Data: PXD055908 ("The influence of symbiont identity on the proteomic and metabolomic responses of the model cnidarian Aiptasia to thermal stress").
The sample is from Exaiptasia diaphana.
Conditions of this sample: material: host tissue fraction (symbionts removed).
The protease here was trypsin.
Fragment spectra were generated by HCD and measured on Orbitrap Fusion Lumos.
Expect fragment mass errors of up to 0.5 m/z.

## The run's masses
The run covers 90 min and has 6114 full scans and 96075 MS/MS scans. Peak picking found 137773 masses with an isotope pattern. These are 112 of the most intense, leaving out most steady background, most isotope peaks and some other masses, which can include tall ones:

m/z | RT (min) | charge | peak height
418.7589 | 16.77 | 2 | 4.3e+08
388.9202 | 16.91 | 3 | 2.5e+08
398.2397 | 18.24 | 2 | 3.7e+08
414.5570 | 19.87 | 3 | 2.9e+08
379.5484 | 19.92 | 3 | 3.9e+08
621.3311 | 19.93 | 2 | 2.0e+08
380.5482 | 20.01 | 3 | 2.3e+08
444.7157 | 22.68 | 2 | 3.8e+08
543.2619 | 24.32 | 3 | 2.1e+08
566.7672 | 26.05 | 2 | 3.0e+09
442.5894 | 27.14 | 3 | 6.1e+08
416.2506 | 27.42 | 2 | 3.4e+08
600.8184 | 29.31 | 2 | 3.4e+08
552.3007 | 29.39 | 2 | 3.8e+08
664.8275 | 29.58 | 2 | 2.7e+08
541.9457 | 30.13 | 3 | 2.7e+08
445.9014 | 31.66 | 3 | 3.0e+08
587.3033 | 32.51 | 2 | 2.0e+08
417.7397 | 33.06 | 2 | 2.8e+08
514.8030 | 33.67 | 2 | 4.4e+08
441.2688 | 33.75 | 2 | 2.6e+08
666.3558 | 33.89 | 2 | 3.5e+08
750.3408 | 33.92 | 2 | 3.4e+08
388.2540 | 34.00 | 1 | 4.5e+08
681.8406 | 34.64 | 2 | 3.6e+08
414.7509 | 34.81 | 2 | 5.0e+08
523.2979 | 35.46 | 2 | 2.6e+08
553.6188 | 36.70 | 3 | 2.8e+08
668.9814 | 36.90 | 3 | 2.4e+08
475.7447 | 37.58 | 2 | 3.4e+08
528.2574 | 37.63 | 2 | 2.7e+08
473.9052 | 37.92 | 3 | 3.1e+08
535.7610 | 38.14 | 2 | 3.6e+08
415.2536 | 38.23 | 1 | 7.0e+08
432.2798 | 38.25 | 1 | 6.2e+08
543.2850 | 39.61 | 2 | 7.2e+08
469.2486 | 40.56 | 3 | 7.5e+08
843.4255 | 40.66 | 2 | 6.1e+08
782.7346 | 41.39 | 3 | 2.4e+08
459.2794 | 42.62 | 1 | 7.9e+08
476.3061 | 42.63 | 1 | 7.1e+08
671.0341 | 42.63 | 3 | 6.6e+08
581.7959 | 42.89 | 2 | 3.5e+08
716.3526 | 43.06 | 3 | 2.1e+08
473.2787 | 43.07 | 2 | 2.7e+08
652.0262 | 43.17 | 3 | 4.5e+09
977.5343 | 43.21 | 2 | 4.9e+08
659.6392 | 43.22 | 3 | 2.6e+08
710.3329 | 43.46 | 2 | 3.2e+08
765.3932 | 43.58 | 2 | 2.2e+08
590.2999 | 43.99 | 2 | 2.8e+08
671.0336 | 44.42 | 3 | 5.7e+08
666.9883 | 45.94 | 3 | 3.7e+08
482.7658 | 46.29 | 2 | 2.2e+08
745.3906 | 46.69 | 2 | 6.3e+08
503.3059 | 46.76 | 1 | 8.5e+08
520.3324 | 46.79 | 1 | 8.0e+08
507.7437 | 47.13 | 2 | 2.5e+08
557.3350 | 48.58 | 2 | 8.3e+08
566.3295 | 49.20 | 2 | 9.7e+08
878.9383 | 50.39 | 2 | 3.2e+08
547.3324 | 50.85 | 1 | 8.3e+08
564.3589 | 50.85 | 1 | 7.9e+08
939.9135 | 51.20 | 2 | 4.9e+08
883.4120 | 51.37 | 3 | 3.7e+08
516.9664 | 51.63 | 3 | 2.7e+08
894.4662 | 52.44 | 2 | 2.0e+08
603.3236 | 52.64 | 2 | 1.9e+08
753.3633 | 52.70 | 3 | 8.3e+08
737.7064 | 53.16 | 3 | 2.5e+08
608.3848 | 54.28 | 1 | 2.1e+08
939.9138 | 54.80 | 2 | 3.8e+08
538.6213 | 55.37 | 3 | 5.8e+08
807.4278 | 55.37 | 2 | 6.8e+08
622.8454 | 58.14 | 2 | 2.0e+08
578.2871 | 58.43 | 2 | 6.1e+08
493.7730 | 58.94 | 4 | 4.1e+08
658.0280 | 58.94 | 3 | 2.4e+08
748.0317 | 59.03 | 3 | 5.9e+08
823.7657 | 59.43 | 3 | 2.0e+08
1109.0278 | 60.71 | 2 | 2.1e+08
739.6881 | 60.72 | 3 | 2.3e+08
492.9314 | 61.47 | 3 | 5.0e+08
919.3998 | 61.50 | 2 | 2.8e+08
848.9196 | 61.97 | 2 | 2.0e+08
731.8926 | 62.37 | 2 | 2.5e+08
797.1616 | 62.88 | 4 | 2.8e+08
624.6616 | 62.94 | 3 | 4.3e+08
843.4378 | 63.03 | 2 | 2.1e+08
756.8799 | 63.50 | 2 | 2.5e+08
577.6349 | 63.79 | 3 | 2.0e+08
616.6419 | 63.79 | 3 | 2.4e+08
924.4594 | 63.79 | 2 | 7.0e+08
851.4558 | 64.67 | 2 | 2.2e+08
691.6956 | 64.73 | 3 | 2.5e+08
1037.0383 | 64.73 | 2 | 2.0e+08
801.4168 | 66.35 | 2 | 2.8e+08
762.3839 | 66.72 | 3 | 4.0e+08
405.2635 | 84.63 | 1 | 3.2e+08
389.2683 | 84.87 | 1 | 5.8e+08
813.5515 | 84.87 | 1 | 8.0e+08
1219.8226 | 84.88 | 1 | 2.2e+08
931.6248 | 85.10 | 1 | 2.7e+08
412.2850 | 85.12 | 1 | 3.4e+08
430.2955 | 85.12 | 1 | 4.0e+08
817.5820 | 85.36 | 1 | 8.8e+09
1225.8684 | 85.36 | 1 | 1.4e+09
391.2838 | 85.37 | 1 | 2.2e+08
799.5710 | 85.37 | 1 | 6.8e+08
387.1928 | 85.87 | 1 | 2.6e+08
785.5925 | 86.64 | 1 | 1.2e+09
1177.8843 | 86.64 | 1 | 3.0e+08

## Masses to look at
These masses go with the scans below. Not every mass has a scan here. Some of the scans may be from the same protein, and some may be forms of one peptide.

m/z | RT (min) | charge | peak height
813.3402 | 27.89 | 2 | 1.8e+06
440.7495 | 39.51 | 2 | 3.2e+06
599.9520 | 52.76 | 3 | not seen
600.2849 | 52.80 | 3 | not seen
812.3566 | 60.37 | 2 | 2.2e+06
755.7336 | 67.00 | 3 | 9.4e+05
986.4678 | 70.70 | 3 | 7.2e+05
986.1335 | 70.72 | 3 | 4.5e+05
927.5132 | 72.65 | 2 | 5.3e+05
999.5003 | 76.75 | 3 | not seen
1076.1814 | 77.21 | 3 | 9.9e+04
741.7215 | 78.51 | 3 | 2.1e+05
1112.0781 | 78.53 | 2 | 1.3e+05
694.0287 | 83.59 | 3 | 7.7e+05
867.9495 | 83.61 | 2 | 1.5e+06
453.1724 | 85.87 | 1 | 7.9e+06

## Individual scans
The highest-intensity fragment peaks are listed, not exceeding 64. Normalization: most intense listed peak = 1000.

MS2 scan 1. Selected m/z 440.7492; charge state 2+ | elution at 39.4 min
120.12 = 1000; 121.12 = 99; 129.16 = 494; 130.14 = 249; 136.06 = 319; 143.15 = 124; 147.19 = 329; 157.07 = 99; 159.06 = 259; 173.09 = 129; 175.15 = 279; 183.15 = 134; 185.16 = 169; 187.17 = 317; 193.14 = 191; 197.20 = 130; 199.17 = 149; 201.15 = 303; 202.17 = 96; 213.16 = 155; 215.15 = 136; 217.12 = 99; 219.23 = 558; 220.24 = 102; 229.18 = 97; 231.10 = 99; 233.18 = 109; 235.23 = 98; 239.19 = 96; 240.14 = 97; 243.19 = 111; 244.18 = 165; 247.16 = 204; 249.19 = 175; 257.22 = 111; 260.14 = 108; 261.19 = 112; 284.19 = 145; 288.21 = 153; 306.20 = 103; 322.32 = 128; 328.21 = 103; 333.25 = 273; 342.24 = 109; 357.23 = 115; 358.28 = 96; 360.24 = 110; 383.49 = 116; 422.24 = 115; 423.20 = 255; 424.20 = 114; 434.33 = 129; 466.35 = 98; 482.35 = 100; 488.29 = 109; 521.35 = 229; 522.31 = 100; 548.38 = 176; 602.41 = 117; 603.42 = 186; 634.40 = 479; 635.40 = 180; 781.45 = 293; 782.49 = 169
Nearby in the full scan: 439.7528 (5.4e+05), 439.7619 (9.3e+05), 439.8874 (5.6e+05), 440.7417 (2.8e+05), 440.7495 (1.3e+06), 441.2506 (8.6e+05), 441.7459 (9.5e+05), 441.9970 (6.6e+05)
Peptide: VFLSTWK
Probability correct: 0.99
Other contenders: none close
From: AP complex subunit beta (A0A913XV46)
What each peak is: 147.19: y1, 333.25: y2, 434.33: y3, 521.35: y4, 261.19: y4^2, 634.40: y5, 781.45: y6, 247.16: b2, 360.24: b3, 548.38: b5, 129.16: y1-18, 229.18: b2-18, 342.24: b3-18, 219.23: a2, 120.12: Imm-F, 159.06: Imm-W, 522.31: y4 13C, 635.40: y5 13C, 782.49: y6 13C

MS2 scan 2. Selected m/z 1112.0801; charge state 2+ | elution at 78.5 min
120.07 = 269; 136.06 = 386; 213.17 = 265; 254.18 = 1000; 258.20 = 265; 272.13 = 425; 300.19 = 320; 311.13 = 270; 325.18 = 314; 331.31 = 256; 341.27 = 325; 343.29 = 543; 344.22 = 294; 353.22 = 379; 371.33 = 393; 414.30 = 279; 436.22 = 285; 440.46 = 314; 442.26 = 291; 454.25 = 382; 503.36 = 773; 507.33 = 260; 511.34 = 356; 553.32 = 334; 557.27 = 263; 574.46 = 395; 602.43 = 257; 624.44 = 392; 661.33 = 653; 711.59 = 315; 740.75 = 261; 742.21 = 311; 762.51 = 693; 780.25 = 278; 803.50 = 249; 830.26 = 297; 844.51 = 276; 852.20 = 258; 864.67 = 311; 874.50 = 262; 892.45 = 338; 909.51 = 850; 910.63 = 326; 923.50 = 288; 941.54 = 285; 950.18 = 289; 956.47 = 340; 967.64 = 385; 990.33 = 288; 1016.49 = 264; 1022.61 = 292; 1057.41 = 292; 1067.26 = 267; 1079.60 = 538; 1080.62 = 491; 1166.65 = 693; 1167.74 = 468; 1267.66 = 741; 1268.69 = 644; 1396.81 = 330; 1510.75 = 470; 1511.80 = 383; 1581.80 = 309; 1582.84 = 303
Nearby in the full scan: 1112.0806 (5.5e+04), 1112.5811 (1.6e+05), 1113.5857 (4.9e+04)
Peptide: ASLVASLANETSGLFTSAGDALK
Probability correct: 0.99
Other contenders: none close
From: BRO1 domain-containing protein (A0A913WVV5)
What each peak is: 331.31: y3, 503.36: y5, 574.46: y6, 661.33: y7, 762.51: y8, 909.51: y9, 1022.61: y10, 1079.60: y11, 1166.65: y12, 1267.66: y13, 1396.81: y14, 1510.75: y15, 1581.80: y16, 272.13: b3, 371.33: b4, 442.26: b5, 956.47: b10, 557.27: y6-17, 254.18: b3-18, 353.22: b4-18, 511.34: b6-18, 624.44: b7-18, 343.29: a4, 414.30: a5, 120.07: Imm-F, 910.63: y9 13C, 1167.74: y12 13C, 1268.69: y13 13C, 1511.80: y15 13C, 1582.84: y16 13C

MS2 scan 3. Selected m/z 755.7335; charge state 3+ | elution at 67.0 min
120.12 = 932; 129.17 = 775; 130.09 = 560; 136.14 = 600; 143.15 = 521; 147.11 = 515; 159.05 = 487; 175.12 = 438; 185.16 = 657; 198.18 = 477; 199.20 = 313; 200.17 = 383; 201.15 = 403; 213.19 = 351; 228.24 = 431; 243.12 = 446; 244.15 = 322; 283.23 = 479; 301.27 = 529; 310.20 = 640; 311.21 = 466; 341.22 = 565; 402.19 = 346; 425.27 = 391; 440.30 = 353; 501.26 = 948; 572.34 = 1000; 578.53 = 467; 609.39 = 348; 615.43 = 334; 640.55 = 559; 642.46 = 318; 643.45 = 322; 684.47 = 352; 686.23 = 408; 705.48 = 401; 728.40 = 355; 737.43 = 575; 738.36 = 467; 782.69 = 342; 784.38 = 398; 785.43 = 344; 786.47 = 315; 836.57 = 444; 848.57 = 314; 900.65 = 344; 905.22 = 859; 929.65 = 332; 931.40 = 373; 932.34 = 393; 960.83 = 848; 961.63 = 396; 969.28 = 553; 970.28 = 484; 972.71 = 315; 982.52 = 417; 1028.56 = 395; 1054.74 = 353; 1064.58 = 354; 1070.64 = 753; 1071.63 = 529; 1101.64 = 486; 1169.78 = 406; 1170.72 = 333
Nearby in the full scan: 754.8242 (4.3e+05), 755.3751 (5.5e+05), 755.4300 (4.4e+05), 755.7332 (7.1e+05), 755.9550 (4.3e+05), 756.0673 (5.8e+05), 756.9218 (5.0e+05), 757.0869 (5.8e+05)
Peptide: GTGIQNLQNFKDLVQALDYK
Probability correct: 0.99
Other contenders: none close
From: TauD/TfdA-like domain-containing protein (A0A913Y8E9)
What each peak is: 147.11: y1, 310.20: y2, 425.27: y3, 609.39: y5, 737.43: y6, 836.57: y7, 1064.58: y9, 905.22: y15^2, 969.28: y16^2, 159.05: b2, 684.47: b7, 120.12: Imm-F, 136.14: Imm-Y

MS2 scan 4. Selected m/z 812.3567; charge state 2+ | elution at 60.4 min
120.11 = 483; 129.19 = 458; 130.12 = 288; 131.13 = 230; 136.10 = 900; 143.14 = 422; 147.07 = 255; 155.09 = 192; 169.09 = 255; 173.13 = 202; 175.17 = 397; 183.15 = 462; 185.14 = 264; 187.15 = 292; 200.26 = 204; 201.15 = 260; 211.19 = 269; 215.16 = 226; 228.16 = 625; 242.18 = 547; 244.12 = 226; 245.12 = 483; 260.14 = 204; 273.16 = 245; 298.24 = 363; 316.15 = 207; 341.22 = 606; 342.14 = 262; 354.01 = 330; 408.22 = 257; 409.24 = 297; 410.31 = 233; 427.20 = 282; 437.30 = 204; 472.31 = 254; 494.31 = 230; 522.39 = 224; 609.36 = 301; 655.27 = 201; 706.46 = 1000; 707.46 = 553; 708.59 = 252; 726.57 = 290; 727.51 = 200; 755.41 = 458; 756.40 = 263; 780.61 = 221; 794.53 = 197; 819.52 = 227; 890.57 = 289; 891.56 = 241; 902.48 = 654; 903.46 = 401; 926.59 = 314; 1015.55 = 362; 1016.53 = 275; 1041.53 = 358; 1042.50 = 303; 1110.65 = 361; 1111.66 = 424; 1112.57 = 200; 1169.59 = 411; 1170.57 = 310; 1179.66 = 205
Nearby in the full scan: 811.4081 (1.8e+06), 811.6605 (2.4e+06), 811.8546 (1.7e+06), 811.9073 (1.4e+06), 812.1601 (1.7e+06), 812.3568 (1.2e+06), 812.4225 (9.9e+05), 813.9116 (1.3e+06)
Peptide: EADEYIFTC(+57.02)FEAK via the M+1 peak
Probability correct: 0.99
Other contenders: none close
From: Repulsive guidance molecule N-terminal domain-containing protein (A0A913Y2B0)
What each peak is: 147.07: y1, 494.31: y4, 755.41: y6, 902.48: y7, 1015.55: y8, 201.15: b2, 316.15: b3, 129.19: y1-18, 200.26: y2-18, 183.15: b2-18, 298.24: b3-18, 427.20: b4-18, 173.13: a2, 120.11: Imm-F, 136.10: Imm-Y, 756.40: y6 13C, 903.46: y7 13C, 1016.53: y8 13C

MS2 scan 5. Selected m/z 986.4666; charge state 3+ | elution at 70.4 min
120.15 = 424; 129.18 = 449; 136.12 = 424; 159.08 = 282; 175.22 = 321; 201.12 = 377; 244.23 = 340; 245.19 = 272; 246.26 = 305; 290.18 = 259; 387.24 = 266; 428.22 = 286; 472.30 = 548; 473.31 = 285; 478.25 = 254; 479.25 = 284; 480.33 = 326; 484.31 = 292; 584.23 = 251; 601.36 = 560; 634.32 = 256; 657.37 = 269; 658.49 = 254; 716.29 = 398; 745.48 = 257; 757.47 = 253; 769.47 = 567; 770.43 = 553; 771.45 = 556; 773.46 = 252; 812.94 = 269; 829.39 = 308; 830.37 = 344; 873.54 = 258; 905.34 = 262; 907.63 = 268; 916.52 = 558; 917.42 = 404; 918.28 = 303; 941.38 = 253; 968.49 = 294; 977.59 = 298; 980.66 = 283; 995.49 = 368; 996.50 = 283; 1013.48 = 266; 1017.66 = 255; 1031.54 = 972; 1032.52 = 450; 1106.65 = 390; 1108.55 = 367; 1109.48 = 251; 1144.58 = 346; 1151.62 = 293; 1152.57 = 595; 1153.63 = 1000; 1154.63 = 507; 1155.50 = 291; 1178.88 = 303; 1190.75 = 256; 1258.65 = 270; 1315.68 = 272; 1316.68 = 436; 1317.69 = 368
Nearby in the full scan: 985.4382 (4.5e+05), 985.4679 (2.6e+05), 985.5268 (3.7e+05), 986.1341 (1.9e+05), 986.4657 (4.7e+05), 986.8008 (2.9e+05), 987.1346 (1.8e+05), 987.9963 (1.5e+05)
Peptide: YPNKYESIISTLC(+57.02)ENLDSLDEPEAR via the M+1 peak
Probability correct: 0.99
Other contenders: none close
From: AP complex subunit beta (A0A913XV46)
What each peak is: 175.22: y1, 246.26: y2, 472.30: y4, 601.36: y5, 716.29: y6, 829.39: y7, 916.52: y8, 1031.54: y9, 1144.58: y10, 1258.65: y11, 995.49: b8, 1108.55: b9, 1178.88: b20^2, 584.23: y5-17, 1013.48: y9-18, 977.59: b8-18, 136.12: Imm-Y, 917.42: y8 13C, 996.50: b8 13C, 1032.52: y9 13C, 1109.48: b9 13C

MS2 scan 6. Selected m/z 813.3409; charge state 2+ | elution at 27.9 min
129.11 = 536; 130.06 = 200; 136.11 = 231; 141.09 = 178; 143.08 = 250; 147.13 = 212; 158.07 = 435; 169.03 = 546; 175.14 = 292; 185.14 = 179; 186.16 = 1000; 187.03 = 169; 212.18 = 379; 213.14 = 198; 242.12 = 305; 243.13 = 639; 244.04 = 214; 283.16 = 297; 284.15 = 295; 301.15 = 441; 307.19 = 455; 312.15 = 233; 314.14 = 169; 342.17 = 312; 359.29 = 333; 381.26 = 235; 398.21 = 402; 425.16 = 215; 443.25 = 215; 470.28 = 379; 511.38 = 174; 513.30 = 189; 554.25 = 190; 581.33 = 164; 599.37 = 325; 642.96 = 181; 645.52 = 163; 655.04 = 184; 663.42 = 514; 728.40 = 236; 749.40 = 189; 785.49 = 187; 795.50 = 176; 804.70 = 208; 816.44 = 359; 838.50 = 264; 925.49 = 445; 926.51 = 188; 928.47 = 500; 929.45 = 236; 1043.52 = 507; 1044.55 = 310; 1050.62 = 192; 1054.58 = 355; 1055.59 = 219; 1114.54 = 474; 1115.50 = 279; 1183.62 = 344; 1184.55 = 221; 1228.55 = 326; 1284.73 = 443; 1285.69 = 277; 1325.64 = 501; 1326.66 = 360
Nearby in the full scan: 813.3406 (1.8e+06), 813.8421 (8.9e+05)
Peptide: NADPNADISEEYC(+57.02)K
Probability correct: 0.99
Other contenders: none close
From: Repulsive guidance molecule N-terminal domain-containing protein (A0A913Y2B0)
What each peak is: 147.13: y1, 307.19: y2, 470.28: y3, 599.37: y4, 728.40: y5, 928.47: y7, 1043.52: y8, 1114.54: y9, 1228.55: y10, 1325.64: y11, 663.42: y11^2, 186.16: b2, 301.15: b3, 398.21: b4, 129.11: y1-18, 581.33: y4-18, 513.30: y8-18^2, 169.03: b2-17, 283.16: b3-18, 381.26: b4-17, 158.07: a2, 804.70: parent-18^2, 136.11: Imm-Y, 929.45: y7 13C, 1044.55: y8 13C, 1115.50: y9 13C, 1326.66: y11 13C

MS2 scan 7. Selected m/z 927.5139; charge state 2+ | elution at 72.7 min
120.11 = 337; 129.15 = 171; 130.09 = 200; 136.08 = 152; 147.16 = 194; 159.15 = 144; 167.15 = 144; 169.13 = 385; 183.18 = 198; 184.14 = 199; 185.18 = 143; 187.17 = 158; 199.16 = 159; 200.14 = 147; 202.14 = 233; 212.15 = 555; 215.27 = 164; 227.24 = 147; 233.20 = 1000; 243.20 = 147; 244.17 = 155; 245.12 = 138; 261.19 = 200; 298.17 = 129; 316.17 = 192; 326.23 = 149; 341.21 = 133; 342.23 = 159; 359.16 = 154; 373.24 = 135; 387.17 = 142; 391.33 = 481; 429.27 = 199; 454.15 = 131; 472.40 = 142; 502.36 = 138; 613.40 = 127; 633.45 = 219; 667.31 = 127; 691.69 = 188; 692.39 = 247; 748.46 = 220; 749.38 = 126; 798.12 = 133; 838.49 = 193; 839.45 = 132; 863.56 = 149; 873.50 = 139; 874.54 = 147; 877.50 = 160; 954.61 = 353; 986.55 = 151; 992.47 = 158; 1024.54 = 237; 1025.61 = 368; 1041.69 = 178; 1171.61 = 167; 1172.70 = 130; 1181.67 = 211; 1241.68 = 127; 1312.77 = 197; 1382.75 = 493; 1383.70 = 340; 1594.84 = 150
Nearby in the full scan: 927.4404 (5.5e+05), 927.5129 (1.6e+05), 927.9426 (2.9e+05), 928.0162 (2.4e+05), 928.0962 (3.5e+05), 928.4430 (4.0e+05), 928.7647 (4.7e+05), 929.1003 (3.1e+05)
Peptide: NSNILASLDPEVVEIIK
Probability correct: 0.99
Other contenders: none close
From: TauD/TfdA-like domain-containing protein (A0A913Y8E9)
What each peak is: 147.16: y1, 373.24: y3, 502.36: y4, 1041.69: y9, 1241.68: y11, 1312.77: y12, 202.14: b2, 316.17: b3, 429.27: b4, 613.40: b6, 1025.61: b10, 1594.84: b15, 129.15: y1-18, 130.09: y1-17, 243.20: y2-17, 184.14: b2-18, 298.17: b3-18

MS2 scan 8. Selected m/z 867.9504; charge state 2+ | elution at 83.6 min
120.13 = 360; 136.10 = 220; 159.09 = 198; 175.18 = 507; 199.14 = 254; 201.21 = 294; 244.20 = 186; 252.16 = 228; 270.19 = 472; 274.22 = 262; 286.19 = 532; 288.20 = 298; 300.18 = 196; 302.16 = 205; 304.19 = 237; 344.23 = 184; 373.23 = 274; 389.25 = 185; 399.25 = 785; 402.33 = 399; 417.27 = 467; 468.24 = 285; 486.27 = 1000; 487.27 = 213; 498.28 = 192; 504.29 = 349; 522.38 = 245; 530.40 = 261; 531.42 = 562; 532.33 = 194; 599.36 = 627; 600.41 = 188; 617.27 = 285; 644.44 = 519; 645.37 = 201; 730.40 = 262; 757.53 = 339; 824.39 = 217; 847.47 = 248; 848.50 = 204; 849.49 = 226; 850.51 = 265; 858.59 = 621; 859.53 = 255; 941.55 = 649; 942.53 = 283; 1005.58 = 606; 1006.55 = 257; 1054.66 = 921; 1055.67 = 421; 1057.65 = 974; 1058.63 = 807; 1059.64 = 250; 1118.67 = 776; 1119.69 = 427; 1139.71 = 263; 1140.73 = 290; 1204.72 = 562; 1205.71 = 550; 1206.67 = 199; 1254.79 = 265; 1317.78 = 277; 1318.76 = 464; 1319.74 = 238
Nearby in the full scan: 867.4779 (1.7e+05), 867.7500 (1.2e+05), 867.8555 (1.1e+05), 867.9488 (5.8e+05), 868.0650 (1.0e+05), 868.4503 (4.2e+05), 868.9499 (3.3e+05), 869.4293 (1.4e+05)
Peptide: (+42.01)-ASSESIIM(+15.99)TLLEQVR
Probability correct: 0.99
Other contenders: none close
From: Uncharacterized protein (A0A913WUQ5)
What each peak is: 175.18: y1, 274.22: y2, 402.33: y3, 531.42: y4, 644.44: y5, 757.53: y6, 858.59: y7, 1005.58: y8, 1118.67: y9, 1318.76: y11, 201.21: b2, 288.20: b3, 417.27: b4, 504.29: b5, 617.27: b6, 730.40: b7, 1204.72: b11, 270.19: b3-18, 399.25: b4-18, 486.27: b5-18, 599.36: b6-18, 389.25: a4, 849.49: a8, 487.27: b5-18 13C, 532.33: y4 13C, 600.41: b6-18 13C, 645.37: y5 13C, 859.53: y7 13C, 1006.55: y8 13C, 1119.69: y9 13C, 1319.74: y11 13C

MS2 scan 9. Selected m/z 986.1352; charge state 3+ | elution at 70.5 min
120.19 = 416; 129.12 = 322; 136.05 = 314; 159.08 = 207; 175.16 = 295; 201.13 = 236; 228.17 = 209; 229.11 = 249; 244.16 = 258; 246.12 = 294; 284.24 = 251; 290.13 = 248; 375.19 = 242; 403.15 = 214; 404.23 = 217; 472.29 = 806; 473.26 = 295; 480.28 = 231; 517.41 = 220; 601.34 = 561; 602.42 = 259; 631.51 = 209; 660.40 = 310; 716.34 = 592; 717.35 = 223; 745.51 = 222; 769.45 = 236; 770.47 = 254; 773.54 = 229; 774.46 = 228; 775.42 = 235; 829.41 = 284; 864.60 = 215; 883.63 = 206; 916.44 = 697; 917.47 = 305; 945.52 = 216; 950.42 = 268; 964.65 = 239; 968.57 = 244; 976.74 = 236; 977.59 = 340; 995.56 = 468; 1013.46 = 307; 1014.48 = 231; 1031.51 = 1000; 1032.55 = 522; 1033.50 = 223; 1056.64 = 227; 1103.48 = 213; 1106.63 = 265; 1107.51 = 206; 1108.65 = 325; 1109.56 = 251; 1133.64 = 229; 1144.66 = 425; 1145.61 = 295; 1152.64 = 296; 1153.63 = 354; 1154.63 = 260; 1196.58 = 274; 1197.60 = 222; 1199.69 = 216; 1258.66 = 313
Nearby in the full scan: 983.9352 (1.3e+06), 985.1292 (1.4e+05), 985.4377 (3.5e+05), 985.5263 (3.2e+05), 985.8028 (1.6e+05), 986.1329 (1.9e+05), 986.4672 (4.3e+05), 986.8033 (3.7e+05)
Peptide: YPNKYESIISTLC(+57.02)ENLDSLDEPEAR
Probability correct: 0.99
Other contenders: none close
From: AP complex subunit beta (A0A913XV46)
What each peak is: 175.16: y1, 246.12: y2, 472.29: y4, 601.34: y5, 716.34: y6, 829.41: y7, 916.44: y8, 1031.51: y9, 1144.66: y10, 1258.66: y11, 995.56: b8, 1108.65: b9, 228.17: y2-18, 1013.46: y9-18, 977.59: b8-18, 375.19: b3 or y3, 136.05: Imm-Y, 473.26: y4 13C, 602.42: y5 13C, 717.35: y6 13C, 917.47: y8 13C, 1032.55: y9 13C, 1109.56: b9 13C, 1145.61: y10 13C

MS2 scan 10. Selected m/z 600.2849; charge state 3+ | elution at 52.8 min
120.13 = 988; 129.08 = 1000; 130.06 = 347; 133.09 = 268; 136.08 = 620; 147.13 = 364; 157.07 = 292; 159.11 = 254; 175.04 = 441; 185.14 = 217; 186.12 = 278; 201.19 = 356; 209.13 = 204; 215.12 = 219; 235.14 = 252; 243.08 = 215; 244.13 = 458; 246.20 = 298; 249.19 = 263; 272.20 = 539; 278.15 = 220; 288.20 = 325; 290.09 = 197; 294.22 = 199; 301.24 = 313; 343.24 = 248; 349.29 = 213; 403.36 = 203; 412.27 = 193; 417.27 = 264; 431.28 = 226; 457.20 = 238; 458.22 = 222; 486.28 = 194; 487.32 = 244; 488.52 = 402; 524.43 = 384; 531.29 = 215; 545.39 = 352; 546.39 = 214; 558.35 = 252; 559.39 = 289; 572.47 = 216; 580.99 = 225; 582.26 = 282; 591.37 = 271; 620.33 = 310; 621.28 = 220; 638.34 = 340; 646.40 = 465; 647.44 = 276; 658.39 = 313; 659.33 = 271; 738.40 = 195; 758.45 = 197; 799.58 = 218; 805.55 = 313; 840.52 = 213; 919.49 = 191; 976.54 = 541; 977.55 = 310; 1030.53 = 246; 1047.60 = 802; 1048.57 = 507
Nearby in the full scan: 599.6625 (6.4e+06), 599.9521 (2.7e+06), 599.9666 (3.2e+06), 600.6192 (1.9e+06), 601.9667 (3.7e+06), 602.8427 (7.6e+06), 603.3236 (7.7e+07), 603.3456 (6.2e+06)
Peptide: EC(+57.02)ANYIAGNFINHFK via the M+1 peak
Probability correct: 0.99
Other contenders: none close
From: Repulsive guidance molecule N-terminal domain-containing protein (A0A913Y2B0)
What each peak is: 147.13: y1, 294.22: y2, 431.28: y3, 545.39: y4, 658.39: y5, 805.55: y6, 919.49: y7, 976.54: y8, 1047.60: y9, 524.43: y9^2, 580.99: y10^2, 290.09: b2, 638.34: b5, 129.08: y1-18, 1030.53: y9-17, 343.24: b3-18, 457.20: b4-18, 488.52: b9-18^2 or y8^2, 120.13: Imm-F, 136.08: Imm-Y, 977.55: y8 13C, 1048.57: y9 13C

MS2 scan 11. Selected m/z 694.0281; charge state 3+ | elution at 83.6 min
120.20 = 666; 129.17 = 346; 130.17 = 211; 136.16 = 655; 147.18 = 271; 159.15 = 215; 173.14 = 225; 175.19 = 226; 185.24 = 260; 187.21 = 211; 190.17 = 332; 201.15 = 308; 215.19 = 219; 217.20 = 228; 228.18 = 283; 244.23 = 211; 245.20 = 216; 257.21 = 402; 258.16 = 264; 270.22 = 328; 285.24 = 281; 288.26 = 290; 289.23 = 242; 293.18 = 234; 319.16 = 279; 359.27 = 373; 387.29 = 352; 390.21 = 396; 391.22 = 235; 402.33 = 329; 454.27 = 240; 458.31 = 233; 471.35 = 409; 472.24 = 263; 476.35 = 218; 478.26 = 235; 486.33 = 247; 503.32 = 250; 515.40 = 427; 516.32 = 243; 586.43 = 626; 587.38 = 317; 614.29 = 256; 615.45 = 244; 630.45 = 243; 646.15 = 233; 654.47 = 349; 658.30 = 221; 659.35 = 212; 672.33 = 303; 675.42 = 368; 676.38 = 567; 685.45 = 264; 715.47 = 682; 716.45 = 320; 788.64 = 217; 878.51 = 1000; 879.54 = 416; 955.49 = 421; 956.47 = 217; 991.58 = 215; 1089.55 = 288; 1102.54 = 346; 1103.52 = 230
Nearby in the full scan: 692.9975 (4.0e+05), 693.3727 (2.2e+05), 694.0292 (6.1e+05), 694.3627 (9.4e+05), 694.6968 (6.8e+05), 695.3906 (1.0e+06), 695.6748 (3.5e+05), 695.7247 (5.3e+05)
Peptide: ATDVVQFAQEIYEAILRN
Probability correct: 0.99
Other contenders: none close
From: AP complex subunit beta (A0A913XV46)
What each peak is: 289.23: y2, 402.33: y3, 515.40: y4, 586.43: y5, 715.47: y6, 878.51: y7, 991.58: y8, 173.14: b2, 288.26: b3, 387.29: b4, 486.33: b5, 614.29: b6, 1089.55: b10, 458.31: a5, 120.20: Imm-F, 136.16: Imm-Y, 587.38: y5 13C, 716.45: y6 13C, 879.54: y7 13C

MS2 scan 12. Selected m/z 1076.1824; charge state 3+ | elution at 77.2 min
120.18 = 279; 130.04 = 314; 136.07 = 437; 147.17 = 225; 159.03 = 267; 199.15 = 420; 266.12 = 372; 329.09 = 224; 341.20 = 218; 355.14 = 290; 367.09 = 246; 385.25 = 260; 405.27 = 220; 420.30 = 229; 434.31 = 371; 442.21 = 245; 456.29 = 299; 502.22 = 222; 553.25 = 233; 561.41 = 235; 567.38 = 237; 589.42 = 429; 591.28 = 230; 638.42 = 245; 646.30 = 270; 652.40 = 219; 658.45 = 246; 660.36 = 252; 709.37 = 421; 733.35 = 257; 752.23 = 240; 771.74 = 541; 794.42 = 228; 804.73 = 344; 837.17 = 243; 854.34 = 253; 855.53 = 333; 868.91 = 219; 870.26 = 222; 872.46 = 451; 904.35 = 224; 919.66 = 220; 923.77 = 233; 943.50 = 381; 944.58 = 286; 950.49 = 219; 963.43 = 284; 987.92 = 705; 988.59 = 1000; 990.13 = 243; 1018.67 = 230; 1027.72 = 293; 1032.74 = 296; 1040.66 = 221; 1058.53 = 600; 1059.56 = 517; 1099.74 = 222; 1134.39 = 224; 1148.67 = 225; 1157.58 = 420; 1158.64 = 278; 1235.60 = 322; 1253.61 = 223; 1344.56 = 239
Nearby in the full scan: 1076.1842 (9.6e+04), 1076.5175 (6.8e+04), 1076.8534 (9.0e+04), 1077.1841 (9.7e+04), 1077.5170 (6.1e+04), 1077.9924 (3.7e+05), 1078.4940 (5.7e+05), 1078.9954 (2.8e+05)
Peptide: ATYGLASPQEFSPPAPAPTWVDAYAAFDASK
Probability correct: 0.90
Other contenders: none close
From: BRO1 domain-containing protein (A0A913WVV5)
What each peak is: 147.17: y1, 420.30: y4, 567.38: y5, 638.42: y6, 709.37: y7, 872.46: y8, 943.50: y9, 1058.53: y10, 1157.58: y11, 855.53: y16^2, 987.92: y19^2, 854.34: y8-18, 646.30: b7-18, 1235.60: b12-17, 120.18: Imm-F, 136.07: Imm-Y, 159.03: Imm-W, 944.58: y9 13C, 1158.64: y11 13C

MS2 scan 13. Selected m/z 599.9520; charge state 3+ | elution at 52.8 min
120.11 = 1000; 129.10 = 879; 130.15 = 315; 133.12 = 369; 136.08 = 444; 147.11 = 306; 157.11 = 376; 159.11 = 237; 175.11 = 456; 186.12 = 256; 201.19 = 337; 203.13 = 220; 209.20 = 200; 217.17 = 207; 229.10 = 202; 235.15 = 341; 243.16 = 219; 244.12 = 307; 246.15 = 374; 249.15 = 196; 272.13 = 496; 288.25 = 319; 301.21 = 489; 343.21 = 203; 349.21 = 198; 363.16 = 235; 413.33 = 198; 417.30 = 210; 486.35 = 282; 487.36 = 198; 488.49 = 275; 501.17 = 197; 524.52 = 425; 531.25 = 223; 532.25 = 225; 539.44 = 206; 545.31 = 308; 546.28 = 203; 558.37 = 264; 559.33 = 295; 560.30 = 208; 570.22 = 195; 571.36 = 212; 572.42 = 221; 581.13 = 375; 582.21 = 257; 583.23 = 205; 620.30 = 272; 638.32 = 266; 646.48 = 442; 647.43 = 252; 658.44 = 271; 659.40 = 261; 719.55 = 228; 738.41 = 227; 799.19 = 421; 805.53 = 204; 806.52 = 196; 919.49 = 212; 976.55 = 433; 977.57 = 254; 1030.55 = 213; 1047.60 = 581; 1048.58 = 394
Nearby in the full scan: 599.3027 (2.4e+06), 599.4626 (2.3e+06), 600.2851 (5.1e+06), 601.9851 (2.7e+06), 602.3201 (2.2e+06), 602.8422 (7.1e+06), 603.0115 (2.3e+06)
Peptide: EC(+57.02)ANYIAGNFINHFK
Probability correct: 0.99
Other contenders: none close
From: Repulsive guidance molecule N-terminal domain-containing protein (A0A913Y2B0)
What each peak is: 147.11: y1, 545.31: y4, 658.44: y5, 805.53: y6, 919.49: y7, 976.55: y8, 1047.60: y9, 524.52: y9^2, 581.13: y10^2, 719.55: y12^2, 638.32: b5, 129.10: y1-18, 413.33: y3-18, 272.13: b2-18, 343.21: b3-18, 620.30: b5-18, 120.11: Imm-F, 136.08: Imm-Y, 977.57: y8 13C, 1048.58: y9 13C

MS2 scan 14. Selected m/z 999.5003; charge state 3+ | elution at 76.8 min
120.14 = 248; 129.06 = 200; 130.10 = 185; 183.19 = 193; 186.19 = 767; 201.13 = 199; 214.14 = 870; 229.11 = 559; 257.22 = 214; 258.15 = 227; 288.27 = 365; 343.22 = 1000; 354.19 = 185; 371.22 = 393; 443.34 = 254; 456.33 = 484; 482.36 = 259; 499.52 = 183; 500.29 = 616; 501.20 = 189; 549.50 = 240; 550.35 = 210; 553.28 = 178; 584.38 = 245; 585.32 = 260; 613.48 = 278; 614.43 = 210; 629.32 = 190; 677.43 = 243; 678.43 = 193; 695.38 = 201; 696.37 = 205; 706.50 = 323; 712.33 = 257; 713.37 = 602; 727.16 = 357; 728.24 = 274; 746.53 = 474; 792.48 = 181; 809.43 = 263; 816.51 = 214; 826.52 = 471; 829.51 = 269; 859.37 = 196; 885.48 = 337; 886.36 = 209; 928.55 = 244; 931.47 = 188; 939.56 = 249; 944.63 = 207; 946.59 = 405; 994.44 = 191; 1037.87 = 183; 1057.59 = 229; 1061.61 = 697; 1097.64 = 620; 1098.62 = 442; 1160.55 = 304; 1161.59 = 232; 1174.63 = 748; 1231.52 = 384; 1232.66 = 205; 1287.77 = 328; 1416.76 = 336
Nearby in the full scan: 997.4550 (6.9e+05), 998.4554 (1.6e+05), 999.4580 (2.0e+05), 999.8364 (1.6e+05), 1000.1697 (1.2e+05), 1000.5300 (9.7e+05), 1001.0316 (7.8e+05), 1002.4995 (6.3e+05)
Peptide: (+57.02)-RPTDTQELVQQVLSLATQDSDNPDLR
Probability correct: 0.70
Other contenders: RPTDTQE(+57.02)LVQQVLSLATQDSDNPDLR, 0.10
The peaks do not settle the modification site.
From: AP complex subunit beta (A0A913XV46), if the peptide is right
What each peak is (top candidate): 288.27: y2, 500.29: y4, 816.51: y7, 931.47: y8, 1160.55: y10, 1231.52: y11, 214.14: b1, 885.48: b7, 443.34: b7^2, 1097.64: b9, 549.50: b9^2, 613.48: b10^2, 677.43: b11^2, 727.16: b12^2, 482.36: y4-18, 712.33: y6-17, 186.19: a1, 501.20: y4 13C, 886.36: b7 13C, 1098.62: b9 13C, 1161.59: y10 13C, 1232.66: y11 13C

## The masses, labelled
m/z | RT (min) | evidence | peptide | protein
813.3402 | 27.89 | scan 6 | NADPNADISEEYC(+57.02)K | Repulsive guidance molecule N-terminal domain-containing protein (A0A913Y2B0)
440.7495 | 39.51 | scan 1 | VFLSTWK | AP complex subunit beta (A0A913XV46)
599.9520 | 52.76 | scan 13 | EC(+57.02)ANYIAGNFINHFK | Repulsive guidance molecule N-terminal domain-containing protein (A0A913Y2B0)
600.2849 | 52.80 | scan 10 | EC(+57.02)ANYIAGNFINHFK via the M+1 peak | Repulsive guidance molecule N-terminal domain-containing protein (A0A913Y2B0)
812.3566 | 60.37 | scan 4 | EADEYIFTC(+57.02)FEAK via the M+1 peak | Repulsive guidance molecule N-terminal domain-containing protein (A0A913Y2B0)
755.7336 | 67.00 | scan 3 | GTGIQNLQNFKDLVQALDYK | TauD/TfdA-like domain-containing protein (A0A913Y8E9)
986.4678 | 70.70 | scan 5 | YPNKYESIISTLC(+57.02)ENLDSLDEPEAR via the M+1 peak | AP complex subunit beta (A0A913XV46)
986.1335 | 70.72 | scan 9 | YPNKYESIISTLC(+57.02)ENLDSLDEPEAR | AP complex subunit beta (A0A913XV46)
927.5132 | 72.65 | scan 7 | NSNILASLDPEVVEIIK | TauD/TfdA-like domain-containing protein (A0A913Y8E9)
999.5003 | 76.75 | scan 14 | (+57.02)-RPTDTQELVQQVLSLATQDSDNPDLR (uncertain) | AP complex subunit beta (A0A913XV46), if the peptide is right
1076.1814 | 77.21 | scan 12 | ATYGLASPQEFSPPAPAPTWVDAYAAFDASK | BRO1 domain-containing protein (A0A913WVV5)
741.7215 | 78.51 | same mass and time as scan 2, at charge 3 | ASLVASLANETSGLFTSAGDALK | BRO1 domain-containing protein (A0A913WVV5)
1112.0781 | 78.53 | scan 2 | ASLVASLANETSGLFTSAGDALK | BRO1 domain-containing protein (A0A913WVV5)
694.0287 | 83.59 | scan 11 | ATDVVQFAQEIYEAILRN | AP complex subunit beta (A0A913XV46)
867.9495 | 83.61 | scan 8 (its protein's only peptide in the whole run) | (+42.01)-ASSESIIM(+15.99)TLLEQVR | Uncharacterized protein (A0A913WUQ5) (rests on one peptide)
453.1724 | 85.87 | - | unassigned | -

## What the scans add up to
- Scans 1, 5, 9 and 11: 3 peptides of AP complex subunit beta (A0A913XV46). These scans cover residues 422-446, 840-846 and 924-941 of its 941 residues. Scan 14 may belong here too.
- Scans 2 and 12: 2 peptides of BRO1 domain-containing protein (A0A913WVV5). These scans cover residues 207-229 and 347-377 of its 413 residues.
- Scans 3 and 7: 2 peptides of TauD/TfdA-like domain-containing protein (A0A913Y8E9). These scans cover residues 118-137 and 205-221 of its 388 residues.
- Scans 4, 6, 10 and 13: 3 peptides of Repulsive guidance molecule N-terminal domain-containing protein (A0A913Y2B0). These scans cover residues 45-58, 147-161 and 171-183 of its 217 residues.